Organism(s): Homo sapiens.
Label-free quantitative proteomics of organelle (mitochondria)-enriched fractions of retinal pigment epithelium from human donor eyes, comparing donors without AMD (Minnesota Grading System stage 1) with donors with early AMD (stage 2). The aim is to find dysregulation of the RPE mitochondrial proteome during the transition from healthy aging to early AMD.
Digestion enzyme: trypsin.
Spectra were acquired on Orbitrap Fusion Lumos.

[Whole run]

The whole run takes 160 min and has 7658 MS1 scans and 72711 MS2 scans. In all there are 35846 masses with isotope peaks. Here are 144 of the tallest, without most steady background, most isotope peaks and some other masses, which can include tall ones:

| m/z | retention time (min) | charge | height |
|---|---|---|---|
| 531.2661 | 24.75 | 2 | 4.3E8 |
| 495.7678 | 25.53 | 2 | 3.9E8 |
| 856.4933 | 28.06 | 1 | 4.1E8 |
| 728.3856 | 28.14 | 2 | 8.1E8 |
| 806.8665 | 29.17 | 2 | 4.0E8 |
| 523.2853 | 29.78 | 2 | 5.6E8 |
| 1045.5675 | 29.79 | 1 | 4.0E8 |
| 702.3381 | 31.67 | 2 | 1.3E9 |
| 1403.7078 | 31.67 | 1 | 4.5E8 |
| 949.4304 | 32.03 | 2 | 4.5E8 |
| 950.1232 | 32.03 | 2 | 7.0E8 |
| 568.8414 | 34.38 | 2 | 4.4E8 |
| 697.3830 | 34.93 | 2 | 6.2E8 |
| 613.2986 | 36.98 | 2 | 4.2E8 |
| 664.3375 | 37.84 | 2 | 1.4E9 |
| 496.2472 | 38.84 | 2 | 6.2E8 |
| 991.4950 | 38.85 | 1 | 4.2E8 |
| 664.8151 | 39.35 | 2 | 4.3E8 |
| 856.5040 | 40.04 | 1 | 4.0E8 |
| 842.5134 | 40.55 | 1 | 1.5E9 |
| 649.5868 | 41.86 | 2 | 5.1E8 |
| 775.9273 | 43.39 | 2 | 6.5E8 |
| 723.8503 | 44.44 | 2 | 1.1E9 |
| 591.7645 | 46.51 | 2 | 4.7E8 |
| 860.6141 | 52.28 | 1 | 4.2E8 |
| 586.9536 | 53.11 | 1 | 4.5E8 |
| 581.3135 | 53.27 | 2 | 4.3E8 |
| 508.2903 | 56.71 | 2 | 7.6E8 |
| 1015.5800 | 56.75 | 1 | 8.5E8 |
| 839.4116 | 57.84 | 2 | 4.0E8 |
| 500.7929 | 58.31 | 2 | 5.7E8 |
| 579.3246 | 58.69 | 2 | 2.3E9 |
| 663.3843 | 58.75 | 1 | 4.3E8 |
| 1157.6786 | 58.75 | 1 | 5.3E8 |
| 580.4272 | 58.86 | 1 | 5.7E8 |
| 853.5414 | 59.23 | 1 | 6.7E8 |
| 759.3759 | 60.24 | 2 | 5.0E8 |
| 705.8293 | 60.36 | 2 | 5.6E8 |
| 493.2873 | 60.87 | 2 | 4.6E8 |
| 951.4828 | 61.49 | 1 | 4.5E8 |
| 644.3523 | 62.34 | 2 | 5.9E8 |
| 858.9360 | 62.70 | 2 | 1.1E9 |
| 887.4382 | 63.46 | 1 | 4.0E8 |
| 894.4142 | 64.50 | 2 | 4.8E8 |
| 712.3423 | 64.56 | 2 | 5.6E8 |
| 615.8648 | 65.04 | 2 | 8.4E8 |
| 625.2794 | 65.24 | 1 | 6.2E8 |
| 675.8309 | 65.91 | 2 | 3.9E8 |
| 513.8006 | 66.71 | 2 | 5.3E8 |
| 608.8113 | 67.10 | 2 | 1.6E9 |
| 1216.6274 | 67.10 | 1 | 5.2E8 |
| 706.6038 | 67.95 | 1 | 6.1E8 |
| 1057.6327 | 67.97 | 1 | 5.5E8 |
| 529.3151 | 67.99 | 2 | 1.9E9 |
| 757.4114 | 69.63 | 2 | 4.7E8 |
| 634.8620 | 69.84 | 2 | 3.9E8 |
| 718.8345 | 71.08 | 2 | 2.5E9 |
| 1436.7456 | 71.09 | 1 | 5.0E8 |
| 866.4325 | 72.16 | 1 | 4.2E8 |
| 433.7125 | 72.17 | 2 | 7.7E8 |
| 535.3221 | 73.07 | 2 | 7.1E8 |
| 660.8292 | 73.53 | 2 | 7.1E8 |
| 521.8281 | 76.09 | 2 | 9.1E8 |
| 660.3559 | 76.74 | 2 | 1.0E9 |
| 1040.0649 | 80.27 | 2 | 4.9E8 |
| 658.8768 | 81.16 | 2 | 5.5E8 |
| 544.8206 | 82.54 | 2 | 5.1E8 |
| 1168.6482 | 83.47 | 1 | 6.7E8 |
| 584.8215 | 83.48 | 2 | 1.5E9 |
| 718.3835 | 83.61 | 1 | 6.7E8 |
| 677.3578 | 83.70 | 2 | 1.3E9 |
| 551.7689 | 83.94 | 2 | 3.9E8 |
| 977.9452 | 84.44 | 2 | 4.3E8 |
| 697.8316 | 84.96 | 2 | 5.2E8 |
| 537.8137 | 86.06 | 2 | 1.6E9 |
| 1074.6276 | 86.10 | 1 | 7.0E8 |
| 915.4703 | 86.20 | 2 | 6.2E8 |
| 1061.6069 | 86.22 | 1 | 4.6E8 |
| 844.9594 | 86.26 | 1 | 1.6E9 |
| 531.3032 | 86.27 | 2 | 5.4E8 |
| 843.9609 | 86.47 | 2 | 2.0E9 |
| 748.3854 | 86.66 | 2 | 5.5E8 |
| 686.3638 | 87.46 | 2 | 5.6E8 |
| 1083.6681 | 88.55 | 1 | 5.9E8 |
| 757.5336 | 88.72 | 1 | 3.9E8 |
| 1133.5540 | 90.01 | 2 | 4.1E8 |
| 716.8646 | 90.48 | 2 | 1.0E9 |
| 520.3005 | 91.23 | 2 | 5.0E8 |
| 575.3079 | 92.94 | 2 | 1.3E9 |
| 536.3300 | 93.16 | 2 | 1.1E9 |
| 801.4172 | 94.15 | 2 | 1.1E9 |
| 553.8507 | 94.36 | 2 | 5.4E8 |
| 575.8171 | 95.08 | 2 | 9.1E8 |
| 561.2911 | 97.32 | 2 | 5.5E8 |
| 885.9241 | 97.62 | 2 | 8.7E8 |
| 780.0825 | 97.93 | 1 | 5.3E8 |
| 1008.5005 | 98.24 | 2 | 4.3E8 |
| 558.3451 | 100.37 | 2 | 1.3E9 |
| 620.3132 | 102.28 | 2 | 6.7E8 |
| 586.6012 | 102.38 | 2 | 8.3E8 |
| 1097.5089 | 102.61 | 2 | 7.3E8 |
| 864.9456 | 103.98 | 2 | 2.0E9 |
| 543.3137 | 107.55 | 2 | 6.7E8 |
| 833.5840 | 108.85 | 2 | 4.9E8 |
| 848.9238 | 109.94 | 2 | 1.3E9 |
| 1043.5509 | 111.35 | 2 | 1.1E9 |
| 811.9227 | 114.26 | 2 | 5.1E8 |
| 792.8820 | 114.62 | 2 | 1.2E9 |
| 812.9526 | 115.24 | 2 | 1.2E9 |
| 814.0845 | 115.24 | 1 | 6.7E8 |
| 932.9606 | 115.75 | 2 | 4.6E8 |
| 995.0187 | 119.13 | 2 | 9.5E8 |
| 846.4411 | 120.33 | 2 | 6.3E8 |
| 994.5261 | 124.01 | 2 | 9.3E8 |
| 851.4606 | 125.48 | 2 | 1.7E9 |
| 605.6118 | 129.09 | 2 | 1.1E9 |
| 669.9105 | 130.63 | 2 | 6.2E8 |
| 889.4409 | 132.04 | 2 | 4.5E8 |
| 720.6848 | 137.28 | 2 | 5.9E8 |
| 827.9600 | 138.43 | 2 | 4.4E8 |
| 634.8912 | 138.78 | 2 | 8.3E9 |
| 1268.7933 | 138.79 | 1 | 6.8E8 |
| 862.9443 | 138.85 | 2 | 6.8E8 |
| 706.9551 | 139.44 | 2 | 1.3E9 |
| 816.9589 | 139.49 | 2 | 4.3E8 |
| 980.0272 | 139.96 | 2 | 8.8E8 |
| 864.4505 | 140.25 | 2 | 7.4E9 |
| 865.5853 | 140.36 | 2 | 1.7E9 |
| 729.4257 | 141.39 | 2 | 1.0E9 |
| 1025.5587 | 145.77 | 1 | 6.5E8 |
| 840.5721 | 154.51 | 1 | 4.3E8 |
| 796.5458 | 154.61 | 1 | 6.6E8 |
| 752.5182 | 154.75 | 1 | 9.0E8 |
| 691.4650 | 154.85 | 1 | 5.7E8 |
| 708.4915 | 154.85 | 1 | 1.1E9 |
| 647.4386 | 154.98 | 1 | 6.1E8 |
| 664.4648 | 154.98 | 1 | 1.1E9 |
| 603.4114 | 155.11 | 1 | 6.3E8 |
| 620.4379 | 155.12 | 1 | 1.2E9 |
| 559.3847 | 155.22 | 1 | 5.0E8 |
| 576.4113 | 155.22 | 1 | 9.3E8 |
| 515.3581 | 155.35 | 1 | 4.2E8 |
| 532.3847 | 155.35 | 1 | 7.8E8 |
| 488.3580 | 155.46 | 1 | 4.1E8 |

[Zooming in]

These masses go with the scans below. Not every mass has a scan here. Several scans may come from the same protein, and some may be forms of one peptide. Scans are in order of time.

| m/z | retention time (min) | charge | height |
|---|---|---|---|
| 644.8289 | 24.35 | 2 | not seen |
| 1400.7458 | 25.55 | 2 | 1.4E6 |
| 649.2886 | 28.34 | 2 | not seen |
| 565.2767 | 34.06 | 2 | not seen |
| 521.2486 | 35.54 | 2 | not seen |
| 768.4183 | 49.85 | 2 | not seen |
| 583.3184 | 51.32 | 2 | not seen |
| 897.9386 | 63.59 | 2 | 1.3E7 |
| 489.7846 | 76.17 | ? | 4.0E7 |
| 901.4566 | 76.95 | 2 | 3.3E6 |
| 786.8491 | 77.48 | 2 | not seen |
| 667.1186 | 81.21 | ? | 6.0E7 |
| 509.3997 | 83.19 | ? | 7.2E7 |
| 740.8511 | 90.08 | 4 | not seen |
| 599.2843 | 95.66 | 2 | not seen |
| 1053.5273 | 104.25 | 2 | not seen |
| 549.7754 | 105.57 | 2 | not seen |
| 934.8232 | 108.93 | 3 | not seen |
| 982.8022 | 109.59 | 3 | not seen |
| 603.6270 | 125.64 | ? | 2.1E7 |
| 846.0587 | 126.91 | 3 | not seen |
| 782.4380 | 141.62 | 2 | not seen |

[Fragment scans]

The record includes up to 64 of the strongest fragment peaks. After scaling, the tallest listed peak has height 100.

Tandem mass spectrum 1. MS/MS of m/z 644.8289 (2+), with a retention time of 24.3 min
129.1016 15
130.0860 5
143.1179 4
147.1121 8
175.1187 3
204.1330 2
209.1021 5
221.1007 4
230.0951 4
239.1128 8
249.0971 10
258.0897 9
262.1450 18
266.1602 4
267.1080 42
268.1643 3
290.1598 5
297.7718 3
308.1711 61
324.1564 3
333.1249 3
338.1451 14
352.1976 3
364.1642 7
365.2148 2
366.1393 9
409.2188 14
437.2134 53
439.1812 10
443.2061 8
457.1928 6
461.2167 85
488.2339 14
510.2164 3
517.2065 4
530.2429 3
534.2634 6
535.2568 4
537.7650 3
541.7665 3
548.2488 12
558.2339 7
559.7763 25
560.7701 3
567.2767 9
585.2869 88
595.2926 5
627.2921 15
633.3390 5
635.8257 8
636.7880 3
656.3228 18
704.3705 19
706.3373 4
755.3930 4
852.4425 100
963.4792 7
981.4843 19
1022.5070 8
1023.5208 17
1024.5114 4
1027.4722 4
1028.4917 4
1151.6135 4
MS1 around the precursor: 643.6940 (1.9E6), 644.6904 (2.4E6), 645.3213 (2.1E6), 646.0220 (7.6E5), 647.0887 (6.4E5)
Identified fragments: 147.1121 y1 +K | 488.2339 y4 +PED | 585.2869 y5 +P | 656.3228 y6 +A | 755.3930 y7 +V | 852.4425 y8 +P | 981.4843 y9 +E | 559.7763 y10 2+ +H | 595.2926 y11 2+ +A | 308.1711 b3 +VAH | 437.2134 b4 +E | 534.2634 b5 +P | 633.3390 b6 +V | 704.3705 b7 +A | 129.1016 y1-H2O | 130.0860 y1-NH3 | 567.2767 y5-H2O | 963.4792 y9-H2O | 290.1598 b3-H2O | 143.1179 a2 | 409.2188 a4 | 635.8257 precursor-H2O 2+ | 209.1021 int. AH | 239.1128 int. HE-CO | 249.0971 int. HE-H2O | 267.1080 int. HE | 268.1643 int. PVA | 324.1564 int. PPE | 338.1451 int. AHE | 365.2148 int. PVAP | 439.1812 int. PPED
Candidate: VAHEPVAPPEDK, very strong

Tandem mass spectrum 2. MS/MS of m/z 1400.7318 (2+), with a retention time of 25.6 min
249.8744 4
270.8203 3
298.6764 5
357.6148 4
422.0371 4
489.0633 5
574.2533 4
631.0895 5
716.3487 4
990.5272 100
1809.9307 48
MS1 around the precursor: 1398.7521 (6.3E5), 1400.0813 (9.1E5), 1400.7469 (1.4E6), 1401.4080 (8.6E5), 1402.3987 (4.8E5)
Identified fragments: nothing assigned
Candidate: no confident match

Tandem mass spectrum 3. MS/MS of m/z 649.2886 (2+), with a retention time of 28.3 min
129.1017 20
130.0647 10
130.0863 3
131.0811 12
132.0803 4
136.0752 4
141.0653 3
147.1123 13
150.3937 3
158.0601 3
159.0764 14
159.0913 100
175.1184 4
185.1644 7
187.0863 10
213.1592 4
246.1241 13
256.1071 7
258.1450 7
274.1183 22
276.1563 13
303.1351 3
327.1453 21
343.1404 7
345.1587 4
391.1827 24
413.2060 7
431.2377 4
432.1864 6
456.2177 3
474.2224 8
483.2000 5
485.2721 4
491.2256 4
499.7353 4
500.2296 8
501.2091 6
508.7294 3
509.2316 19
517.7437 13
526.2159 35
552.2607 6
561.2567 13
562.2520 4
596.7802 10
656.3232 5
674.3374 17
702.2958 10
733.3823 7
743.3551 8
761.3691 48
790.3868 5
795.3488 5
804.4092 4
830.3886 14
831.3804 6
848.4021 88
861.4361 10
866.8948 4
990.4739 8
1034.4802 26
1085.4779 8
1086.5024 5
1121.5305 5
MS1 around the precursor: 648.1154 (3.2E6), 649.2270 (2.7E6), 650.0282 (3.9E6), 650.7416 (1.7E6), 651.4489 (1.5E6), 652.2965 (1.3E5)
Identified fragments: 147.1123 y1 +K | 276.1563 y2 +E | 733.3823 y6 | 790.3868 y7 +G | 274.1183 b2 +WS | 129.1017 y1-H2O | 130.0863 y1-NH3 | 258.1450 y2-H2O | 256.1071 b2-H2O | 343.1404 b3-H2O | 501.2091 b5-CH4SO | 246.1241 a2 | 159.0913 imm W
Candidate: WSSM(+15.99)GQETVEK, strong

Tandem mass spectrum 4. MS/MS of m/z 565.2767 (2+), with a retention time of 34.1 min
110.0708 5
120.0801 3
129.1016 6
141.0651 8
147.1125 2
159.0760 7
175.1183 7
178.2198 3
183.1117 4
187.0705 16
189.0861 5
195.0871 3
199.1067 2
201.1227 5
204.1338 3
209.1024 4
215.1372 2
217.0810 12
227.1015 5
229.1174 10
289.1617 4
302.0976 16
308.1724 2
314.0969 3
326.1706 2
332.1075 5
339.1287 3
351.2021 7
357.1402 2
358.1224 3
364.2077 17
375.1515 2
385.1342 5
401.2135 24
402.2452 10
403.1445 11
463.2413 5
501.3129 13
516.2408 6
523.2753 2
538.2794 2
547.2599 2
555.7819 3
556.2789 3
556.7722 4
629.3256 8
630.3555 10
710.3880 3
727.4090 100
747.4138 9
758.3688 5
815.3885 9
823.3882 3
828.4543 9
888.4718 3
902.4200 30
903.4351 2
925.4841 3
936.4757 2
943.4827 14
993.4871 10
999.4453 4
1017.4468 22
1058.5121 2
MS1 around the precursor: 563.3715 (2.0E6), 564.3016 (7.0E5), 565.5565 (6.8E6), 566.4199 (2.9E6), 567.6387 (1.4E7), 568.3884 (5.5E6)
Identified fragments: 175.1183 y1 +R | 289.1617 y2 +N | 402.2452 y3 +L | 501.3129 y4 +V | 630.3555 y5 +E | 727.4090 y6 +P | 364.2077 y6 2+ | 828.4543 y7 +T | 943.4827 y8 +D | 1058.5121 y9 +D | 187.0705 b2 +AD | 302.0976 b3 +D | 403.1445 b4 +T | 710.3880 y6-NH3 | 463.2413 y8-H2O 2+ | 385.1342 b4-H2O | 823.3882 b8-H2O | 159.0760 a2 | 375.1515 a4 | 189.0861 int. DT-CO | 199.1067 int. TP | 201.1227 int. EV-CO | 217.0810 int. DT | 227.1015 int. PE | 229.1174 int. EV | 314.0969 int. DDT-H2O | 326.1706 int. PEV | 332.1075 int. DDT
Candidate: ADDTPEVLNR, very strong

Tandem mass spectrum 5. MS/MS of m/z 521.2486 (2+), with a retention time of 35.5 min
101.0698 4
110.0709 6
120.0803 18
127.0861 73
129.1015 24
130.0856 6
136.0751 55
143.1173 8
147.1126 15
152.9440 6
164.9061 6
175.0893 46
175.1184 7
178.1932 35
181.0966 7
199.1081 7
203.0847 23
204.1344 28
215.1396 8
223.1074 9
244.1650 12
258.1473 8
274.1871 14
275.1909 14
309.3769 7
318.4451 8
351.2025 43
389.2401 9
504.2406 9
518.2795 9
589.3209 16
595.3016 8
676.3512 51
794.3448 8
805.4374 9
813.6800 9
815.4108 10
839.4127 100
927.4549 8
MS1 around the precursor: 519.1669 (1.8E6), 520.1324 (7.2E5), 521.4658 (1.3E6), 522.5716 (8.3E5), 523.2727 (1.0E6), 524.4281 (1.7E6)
Identified fragments: 147.1126 y1 +K | 389.2401 y3 +LE | 518.2795 y4 +E | 589.3209 y5 +A | 676.3512 y6 +S | 839.4127 y7 +Y | 203.0847 b2 +AM | 129.1015 y1-H2O | 130.0856 y1-NH3 | 258.1473 y2-H2O | 175.0893 a2 | 136.0751 imm Y
Candidate: AMYSAELEK, very strong

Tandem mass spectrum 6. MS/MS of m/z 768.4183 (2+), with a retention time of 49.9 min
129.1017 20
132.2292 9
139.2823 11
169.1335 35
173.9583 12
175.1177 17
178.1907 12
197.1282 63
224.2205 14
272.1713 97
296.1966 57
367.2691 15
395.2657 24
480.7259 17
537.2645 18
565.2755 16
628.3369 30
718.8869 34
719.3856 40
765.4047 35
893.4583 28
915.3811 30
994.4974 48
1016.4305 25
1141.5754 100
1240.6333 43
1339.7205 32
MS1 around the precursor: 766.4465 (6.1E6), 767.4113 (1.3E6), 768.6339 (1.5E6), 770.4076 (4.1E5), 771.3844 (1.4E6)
Identified fragments: 175.1177 y1 +R | 272.1713 y2 +P | 628.3369 y6 | 765.4047 y7 +H | 893.4583 y8 +Q | 994.4974 y9 +T | 1141.5754 y10 +F | 1240.6333 y11 +V | 1339.7205 y12 +V | 718.8869 y13 2+ +P | 197.1282 b2 +VP | 296.1966 b3 +V | 395.2657 b4 +V | 169.1335 a2 | 367.2691 a4 | 719.3856 y13 2+ 13C
Candidate: VPVVFTQHGVAEPR, very strong

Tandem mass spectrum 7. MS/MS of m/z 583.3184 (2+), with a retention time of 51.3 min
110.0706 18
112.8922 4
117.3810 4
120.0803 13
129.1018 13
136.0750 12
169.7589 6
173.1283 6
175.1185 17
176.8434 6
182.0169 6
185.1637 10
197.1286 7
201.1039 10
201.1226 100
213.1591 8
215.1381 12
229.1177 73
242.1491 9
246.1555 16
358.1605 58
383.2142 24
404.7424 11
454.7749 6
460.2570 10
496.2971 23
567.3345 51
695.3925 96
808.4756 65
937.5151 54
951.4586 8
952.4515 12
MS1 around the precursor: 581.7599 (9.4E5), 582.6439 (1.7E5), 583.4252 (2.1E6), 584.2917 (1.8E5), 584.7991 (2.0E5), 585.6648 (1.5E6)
Identified fragments: 175.1185 y1 +R | 246.1555 y2 +A | 383.2142 y3 +H | 496.2971 y4 +L | 567.3345 y5 +A | 695.3925 y6 +Q | 808.4756 y7 +I | 404.7424 y7 2+ | 937.5151 y8 +E | 229.1177 b2 +DL | 358.1605 b3 +E | 460.2570 y8-H2O 2+ | 201.1226 a2 | 242.1491 int. IQ | 110.0706 imm H
Candidate: DLEIQALHAR, very strong

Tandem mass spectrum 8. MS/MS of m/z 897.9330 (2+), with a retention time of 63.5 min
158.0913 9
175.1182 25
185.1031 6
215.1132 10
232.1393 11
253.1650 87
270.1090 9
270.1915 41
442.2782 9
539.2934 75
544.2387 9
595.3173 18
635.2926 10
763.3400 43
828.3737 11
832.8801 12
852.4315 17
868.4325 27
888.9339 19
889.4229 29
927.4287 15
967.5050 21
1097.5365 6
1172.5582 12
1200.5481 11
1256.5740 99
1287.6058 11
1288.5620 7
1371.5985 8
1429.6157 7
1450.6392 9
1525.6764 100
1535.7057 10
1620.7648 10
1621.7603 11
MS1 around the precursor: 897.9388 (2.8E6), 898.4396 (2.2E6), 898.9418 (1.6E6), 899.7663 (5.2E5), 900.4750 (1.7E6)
Identified fragments: 175.1182 y1 +R | 232.1393 y2 +G | 595.3173 y5 +SYL | 868.4325 y7 +C(+57.02)I | 967.5050 y8 +V | 1256.5740 y10 +C(+57.02)E | 1371.5985 y11 +D | 1525.6764 y13 +PG | 763.3400 y13 2+ | 270.1915 b2 +LR | 539.2934 b5 +PGD | 828.3737 b7 +C(+57.02)E | 927.4287 b8 +V | 544.2387 b9 2+ +C(+57.02) | 1200.5481 b10 +I | 1450.6392 b12 +SY | 1620.7648 b14 +LG | 158.0913 y1-NH3 | 215.1132 y2-NH3 | 832.8801 y14-NH3 2+ | 253.1650 b2-NH3 | 635.2926 b11-H2O 2+ | 1172.5582 a10 | 888.9339 precursor-H2O 2+ | 889.4229 precursor-NH3 2+ | 270.1090 int. PGD | 1621.7603 b14 13C
Candidate: LRPGDC(+57.02)EVC(+57.02)ISYLGR, very strong

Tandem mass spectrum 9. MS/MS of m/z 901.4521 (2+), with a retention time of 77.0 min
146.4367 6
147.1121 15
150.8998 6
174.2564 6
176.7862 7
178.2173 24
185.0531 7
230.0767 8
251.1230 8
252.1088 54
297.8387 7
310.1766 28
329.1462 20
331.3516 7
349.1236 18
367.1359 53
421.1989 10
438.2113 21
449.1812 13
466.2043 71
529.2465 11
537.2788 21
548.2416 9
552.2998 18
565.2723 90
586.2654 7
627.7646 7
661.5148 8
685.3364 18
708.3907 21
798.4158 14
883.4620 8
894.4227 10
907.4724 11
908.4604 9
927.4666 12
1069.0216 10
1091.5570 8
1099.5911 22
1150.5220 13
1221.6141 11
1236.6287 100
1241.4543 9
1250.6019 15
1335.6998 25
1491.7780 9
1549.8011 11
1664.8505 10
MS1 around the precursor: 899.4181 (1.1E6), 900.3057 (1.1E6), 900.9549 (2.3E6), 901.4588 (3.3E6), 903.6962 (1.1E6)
Identified fragments: nothing assigned
Candidate: unknown
Several fragments fit a peptide of similar m/z: HNDVVPTMAQGVLEYK (2+, m/z 900.95): 147.1121 y1 | 252.1088 b2 | 310.1766 y2 | 367.1359 b3 | 466.2043 b4 | 552.2998 y4 | 565.2723 b5 | 708.3907 y6 | 1236.6287 y11 | 1335.6998 y12 | 1549.8011 y14

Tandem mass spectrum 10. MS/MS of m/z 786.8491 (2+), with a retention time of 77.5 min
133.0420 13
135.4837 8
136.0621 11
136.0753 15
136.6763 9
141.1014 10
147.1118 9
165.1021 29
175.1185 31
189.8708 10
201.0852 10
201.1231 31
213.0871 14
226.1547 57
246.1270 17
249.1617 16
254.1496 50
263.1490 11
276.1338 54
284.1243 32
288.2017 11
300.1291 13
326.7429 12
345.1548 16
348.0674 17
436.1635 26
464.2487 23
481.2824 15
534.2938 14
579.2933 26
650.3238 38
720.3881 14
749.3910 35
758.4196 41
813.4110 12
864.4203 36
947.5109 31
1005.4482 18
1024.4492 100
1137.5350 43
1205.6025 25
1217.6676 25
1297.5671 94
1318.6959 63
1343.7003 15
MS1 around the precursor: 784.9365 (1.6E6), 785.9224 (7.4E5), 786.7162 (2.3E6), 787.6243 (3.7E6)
Identified fragments: 175.1185 y1 +R | 579.2933 y5 | 650.3238 y6 +A | 749.3910 y7 +V | 864.4203 y8 +D | 1024.4492 y9 +C(+57.02) | 1137.5350 y10 +L | 1297.5671 y11 +C(+57.02) | 276.1338 b2 +FQ | 436.1635 b3 +C(+57.02) | 133.0420 imm C(cam)
Candidate: FQC(+57.02)LC(+57.02)DVAFAGER, very strong

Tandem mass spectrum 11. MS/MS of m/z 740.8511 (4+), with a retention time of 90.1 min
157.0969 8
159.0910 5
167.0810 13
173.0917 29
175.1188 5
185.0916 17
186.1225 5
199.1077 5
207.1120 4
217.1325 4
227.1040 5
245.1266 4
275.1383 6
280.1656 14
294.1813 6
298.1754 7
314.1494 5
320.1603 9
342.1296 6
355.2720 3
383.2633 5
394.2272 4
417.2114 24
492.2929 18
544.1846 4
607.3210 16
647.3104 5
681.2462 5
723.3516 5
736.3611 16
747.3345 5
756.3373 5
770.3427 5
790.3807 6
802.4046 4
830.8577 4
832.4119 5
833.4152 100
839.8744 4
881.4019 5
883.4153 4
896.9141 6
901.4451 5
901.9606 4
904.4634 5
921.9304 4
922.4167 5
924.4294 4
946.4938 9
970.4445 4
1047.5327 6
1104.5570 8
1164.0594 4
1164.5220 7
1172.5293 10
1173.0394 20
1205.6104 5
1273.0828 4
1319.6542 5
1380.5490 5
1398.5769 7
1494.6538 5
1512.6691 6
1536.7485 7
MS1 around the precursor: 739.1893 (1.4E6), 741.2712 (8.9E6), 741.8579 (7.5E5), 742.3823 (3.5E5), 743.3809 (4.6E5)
Identified fragments: 175.1188 y1 +R | 492.2929 y4 +VAF | 607.3210 y5 +D | 736.3611 y6 +E | 833.4152 y7 +P | 946.4938 y8 +L | 1047.5327 y9 +T | 1104.5570 y10 +G | 1205.6104 y11 +T | 1319.6542 y12 +N | 832.4119 y15 2+ +KTD | 1172.5293 y21 2+ | 173.0917 b2 +TA | 320.1603 b3 +F | 417.2114 b4 +P | 157.0969 int. PS-CO | 167.0810 int. PS-H2O | 185.0916 int. PS | 199.1077 int. PE-CO | 217.1325 int. FP-CO | 227.1040 int. PE | 245.1266 int. FP | 280.1656 int. PSL-H2O | 298.1754 int. PSL | 342.1296 int. PED | 544.1846 int. PDTDD | 681.2462 int. PDTDDH | 1173.0394 y21 2+ 13C
Candidate: TAFPSLPDTDDHKTDNTGTLPEDVAFR, very strong

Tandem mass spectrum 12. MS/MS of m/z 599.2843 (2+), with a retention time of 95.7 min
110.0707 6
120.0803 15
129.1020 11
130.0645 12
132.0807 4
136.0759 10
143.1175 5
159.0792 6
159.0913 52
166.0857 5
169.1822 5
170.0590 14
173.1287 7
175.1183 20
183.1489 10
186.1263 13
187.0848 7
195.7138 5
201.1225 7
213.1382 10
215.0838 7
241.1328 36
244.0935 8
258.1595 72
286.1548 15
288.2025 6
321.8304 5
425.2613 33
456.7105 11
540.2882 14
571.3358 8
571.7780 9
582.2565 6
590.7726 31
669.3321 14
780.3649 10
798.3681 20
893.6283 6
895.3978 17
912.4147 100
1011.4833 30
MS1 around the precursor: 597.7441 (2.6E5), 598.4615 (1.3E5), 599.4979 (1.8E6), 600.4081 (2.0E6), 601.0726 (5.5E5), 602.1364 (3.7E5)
Identified fragments: 175.1183 y1 +R | 288.2025 y2 +L | 425.2613 y3 +H | 540.2882 y4 +D | 669.3321 y5 +E | 798.3681 y6 +E | 912.4147 y7 +N | 456.7105 y7 2+ | 1011.4833 y8 +V | 286.1548 b2 +WV | 780.3649 y6-H2O | 258.1595 a2 | 590.7726 precursor-NH3 2+ | 244.0935 int. NE | 110.0707 imm H | 159.0913 imm W
Candidate: WVNEEDHLR, very strong

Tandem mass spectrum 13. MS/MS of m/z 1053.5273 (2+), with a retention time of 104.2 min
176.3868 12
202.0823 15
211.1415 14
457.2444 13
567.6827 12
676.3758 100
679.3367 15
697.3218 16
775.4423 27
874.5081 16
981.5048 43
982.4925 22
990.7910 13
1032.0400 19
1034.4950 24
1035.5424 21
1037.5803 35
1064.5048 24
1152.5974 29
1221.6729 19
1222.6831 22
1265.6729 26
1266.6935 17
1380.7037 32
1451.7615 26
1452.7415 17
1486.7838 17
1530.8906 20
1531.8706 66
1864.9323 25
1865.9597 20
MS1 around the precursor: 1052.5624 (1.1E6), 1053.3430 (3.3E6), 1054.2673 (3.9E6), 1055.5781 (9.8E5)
Identified fragments: 676.3758 y5 | 775.4423 y6 +V | 874.5081 y7 +V | 1037.5803 y8 +Y | 1152.5974 y9 +D | 1265.6729 y10 +L | 1380.7037 y11 +D | 1451.7615 y12 +A | 1864.9323 y16 | 981.5048 y17 2+ +P
Candidate: SGPPTSQADLDYVVPQIYR, very strong

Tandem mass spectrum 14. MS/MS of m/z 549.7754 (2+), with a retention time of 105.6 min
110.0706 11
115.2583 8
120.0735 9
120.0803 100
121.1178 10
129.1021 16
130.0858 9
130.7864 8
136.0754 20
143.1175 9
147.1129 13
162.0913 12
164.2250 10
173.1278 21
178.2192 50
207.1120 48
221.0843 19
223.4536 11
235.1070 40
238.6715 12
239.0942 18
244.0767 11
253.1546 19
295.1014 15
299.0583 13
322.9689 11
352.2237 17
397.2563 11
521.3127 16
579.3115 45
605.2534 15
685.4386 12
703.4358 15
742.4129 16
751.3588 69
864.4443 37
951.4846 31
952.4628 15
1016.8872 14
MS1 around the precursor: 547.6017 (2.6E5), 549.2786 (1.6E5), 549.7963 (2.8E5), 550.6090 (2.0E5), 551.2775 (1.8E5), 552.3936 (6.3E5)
Identified fragments: 147.1129 y1 +K | 579.3115 y5 | 751.3588 y7 +GD | 864.4443 y8 +L | 951.4846 y9 +S | 235.1070 b2 +FS | 129.1021 y1-H2O | 130.0858 y1-NH3 | 207.1120 a2 | 120.0803 imm F
Candidate: FSLGDFGDLK, very strong

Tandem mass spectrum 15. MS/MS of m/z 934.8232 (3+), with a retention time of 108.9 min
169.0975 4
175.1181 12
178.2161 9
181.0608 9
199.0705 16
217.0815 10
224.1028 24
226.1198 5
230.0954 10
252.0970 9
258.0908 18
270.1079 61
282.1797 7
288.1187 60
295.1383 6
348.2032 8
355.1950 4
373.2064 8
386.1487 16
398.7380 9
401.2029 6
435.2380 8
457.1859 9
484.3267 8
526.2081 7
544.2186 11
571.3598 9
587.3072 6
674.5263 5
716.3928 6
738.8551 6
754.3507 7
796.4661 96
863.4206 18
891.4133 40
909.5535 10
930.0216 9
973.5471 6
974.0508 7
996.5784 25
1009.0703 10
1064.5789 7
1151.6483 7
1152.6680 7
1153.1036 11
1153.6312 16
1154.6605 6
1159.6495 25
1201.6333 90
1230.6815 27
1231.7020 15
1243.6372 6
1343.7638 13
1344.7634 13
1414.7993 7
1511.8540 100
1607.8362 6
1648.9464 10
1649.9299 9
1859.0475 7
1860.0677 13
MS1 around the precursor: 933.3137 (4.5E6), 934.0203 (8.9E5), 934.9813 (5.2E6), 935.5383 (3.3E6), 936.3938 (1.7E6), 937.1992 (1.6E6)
Identified fragments: 175.1181 y1 +R | 484.3267 y4 +PIV | 571.3598 y5 +S | 796.4661 y7 +PQ | 398.7380 y7 2+ | 909.5535 y8 +L | 996.5784 y9 +S | 1159.6495 y10 +Y | 1230.6815 y11 +A | 1343.7638 y12 +L | 1414.7993 y13 +A | 1511.8540 y14 +P | 1859.0475 y17 +PLH | 930.0216 y17 2+ | 973.5471 y18 2+ +S | 1009.0703 y19 2+ +A | 1153.1036 y21 2+ +C(+57.02)Q | 1201.6333 y22 2+ +P | 217.0815 b2 +ES | 288.1187 b3 +A | 401.2029 b4 +L | 1064.5789 y20-NH3 2+ | 199.0705 b2-H2O | 270.1079 b3-H2O | 373.2064 a4 | 169.0975 int. PA | 226.1198 int. PQ | 230.0954 int. PC(+57.02)-CO | 258.0908 int. PC(+57.02) | 282.1797 int. ALP | 348.2032 int. PLH | 386.1487 int. PC(+57.02)Q | 457.1859 int. PC(+57.02)QA | 544.2186 int. PC(+57.02)QAS | 974.0508 y18 2+ 13C | 1344.7634 y12 13C
Candidate: ESALPC(+57.02)QASPLHPALAYSLPQSPIVR, very strong

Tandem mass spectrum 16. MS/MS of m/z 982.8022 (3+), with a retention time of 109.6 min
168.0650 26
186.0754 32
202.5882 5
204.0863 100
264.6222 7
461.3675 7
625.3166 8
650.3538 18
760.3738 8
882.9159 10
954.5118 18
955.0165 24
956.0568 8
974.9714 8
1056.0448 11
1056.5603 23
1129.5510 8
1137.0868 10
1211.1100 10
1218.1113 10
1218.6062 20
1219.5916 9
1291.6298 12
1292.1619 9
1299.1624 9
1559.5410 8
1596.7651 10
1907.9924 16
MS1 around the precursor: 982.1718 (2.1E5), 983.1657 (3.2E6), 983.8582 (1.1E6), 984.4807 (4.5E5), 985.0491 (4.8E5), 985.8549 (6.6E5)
Identified fragments: nothing assigned
Candidate: not identified

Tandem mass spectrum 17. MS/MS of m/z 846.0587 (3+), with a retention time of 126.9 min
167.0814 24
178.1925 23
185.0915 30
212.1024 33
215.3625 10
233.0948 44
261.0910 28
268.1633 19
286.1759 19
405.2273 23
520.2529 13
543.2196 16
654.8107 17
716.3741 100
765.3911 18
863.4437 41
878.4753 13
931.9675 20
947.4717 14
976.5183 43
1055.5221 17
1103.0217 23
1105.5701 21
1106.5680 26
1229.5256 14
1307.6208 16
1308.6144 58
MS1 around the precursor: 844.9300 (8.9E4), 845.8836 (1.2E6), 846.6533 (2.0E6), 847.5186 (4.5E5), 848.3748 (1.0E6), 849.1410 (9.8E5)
Identified fragments: 405.2273 y3 +VMR | 520.2529 y4 +D | 716.3741 y6 +PV | 863.4437 y7 +F | 976.5183 y8 +L | 1105.5701 y9 +E | 931.9675 y15 2+ | 1103.0217 y18 2+ +PNM | 261.0910 b2 +EM | 543.2196 b5 +APN | 233.0948 a2 | 212.1024 int. PN | 1106.5680 y9 13C
Candidate: EMAPNMAEWDQKELFPVDVMR, very strong

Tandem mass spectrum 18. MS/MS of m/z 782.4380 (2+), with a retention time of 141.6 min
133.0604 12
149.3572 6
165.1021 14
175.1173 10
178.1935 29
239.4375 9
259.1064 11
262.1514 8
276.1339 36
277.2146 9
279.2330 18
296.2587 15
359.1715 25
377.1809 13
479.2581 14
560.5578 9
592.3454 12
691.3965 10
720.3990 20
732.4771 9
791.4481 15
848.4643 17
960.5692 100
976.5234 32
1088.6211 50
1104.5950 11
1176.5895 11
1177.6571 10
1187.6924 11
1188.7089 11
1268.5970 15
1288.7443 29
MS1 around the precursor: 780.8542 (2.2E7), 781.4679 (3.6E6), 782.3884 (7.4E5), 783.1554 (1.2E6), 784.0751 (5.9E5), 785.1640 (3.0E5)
Identified fragments: 175.1173 y1 +R | 732.4771 y6 | 960.5692 y8 +PM | 1088.6211 y9 +Q | 1187.6924 y10 +V | 1288.7443 y11 +T | 276.1339 b2 +FQ | 377.1809 b3 +T | 259.1064 b2-NH3 | 359.1715 b3-H2O
Candidate: FQTVQPMALLLFR, very strong

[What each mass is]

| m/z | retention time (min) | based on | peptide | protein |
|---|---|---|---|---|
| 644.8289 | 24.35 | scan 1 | VAHEPVAPPEDK | CDS2 |
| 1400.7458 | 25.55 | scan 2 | unlabelled | - |
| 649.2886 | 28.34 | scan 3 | WSSM(+15.99)GQETVEK | COMMD10 |
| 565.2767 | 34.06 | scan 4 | ADDTPEVLNR | CDS2 |
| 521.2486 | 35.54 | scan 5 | AMYSAELEK | TRIP11 |
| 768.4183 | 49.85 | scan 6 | VPVVFTQHGVAEPR | VPS13D |
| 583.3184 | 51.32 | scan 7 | DLEIQALHAR | TRIP11 |
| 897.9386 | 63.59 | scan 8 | LRPGDC(+57.02)EVC(+57.02)ISYLGR | MANF |
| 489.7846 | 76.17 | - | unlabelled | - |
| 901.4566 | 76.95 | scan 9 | unlabelled | - |
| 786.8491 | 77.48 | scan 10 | FQC(+57.02)LC(+57.02)DVAFAGER | CRB1 |
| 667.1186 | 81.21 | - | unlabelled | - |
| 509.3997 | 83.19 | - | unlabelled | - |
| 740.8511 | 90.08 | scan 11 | TAFPSLPDTDDHKTDNTGTLPEDVAFR | NUDT19 |
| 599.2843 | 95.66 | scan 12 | WVNEEDHLR | CKB (or a close relative) |
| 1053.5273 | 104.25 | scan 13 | SGPPTSQADLDYVVPQIYR | PIGO |
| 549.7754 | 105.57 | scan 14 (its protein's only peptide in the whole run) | FSLGDFGDLK | GUCY2F (rests on one peptide) |
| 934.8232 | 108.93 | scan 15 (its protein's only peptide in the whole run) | ESALPC(+57.02)QASPLHPALAYSLPQSPIVR | GLMP (rests on one peptide) |
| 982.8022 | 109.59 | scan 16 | unlabelled | - |
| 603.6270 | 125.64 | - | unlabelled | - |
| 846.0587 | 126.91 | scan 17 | EMAPNMAEWDQKELFPVDVMR | ACAD8 |
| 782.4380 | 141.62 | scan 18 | FQTVQPMALLLFR | CRB1 |

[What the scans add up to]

- Scans 1 and 4: 2 peptides of Phosphatidate cytidylyltransferase 2 (CDS2, O95674). These scans cover residues 8-19 and 48-57 of its 445 residues.
- Scans 5 and 7: 2 peptides of Thyroid receptor-interacting protein 11 (TRIP11, Q15643). These scans cover residues 1065-1074 and 1689-1697 of its 1979 residues.
- Scans 10 and 18: 2 peptides of Protein crumbs homolog 1 (CRB1, P82279). These scans cover residues 514-526 and 1319-1331 of its 1406 residues.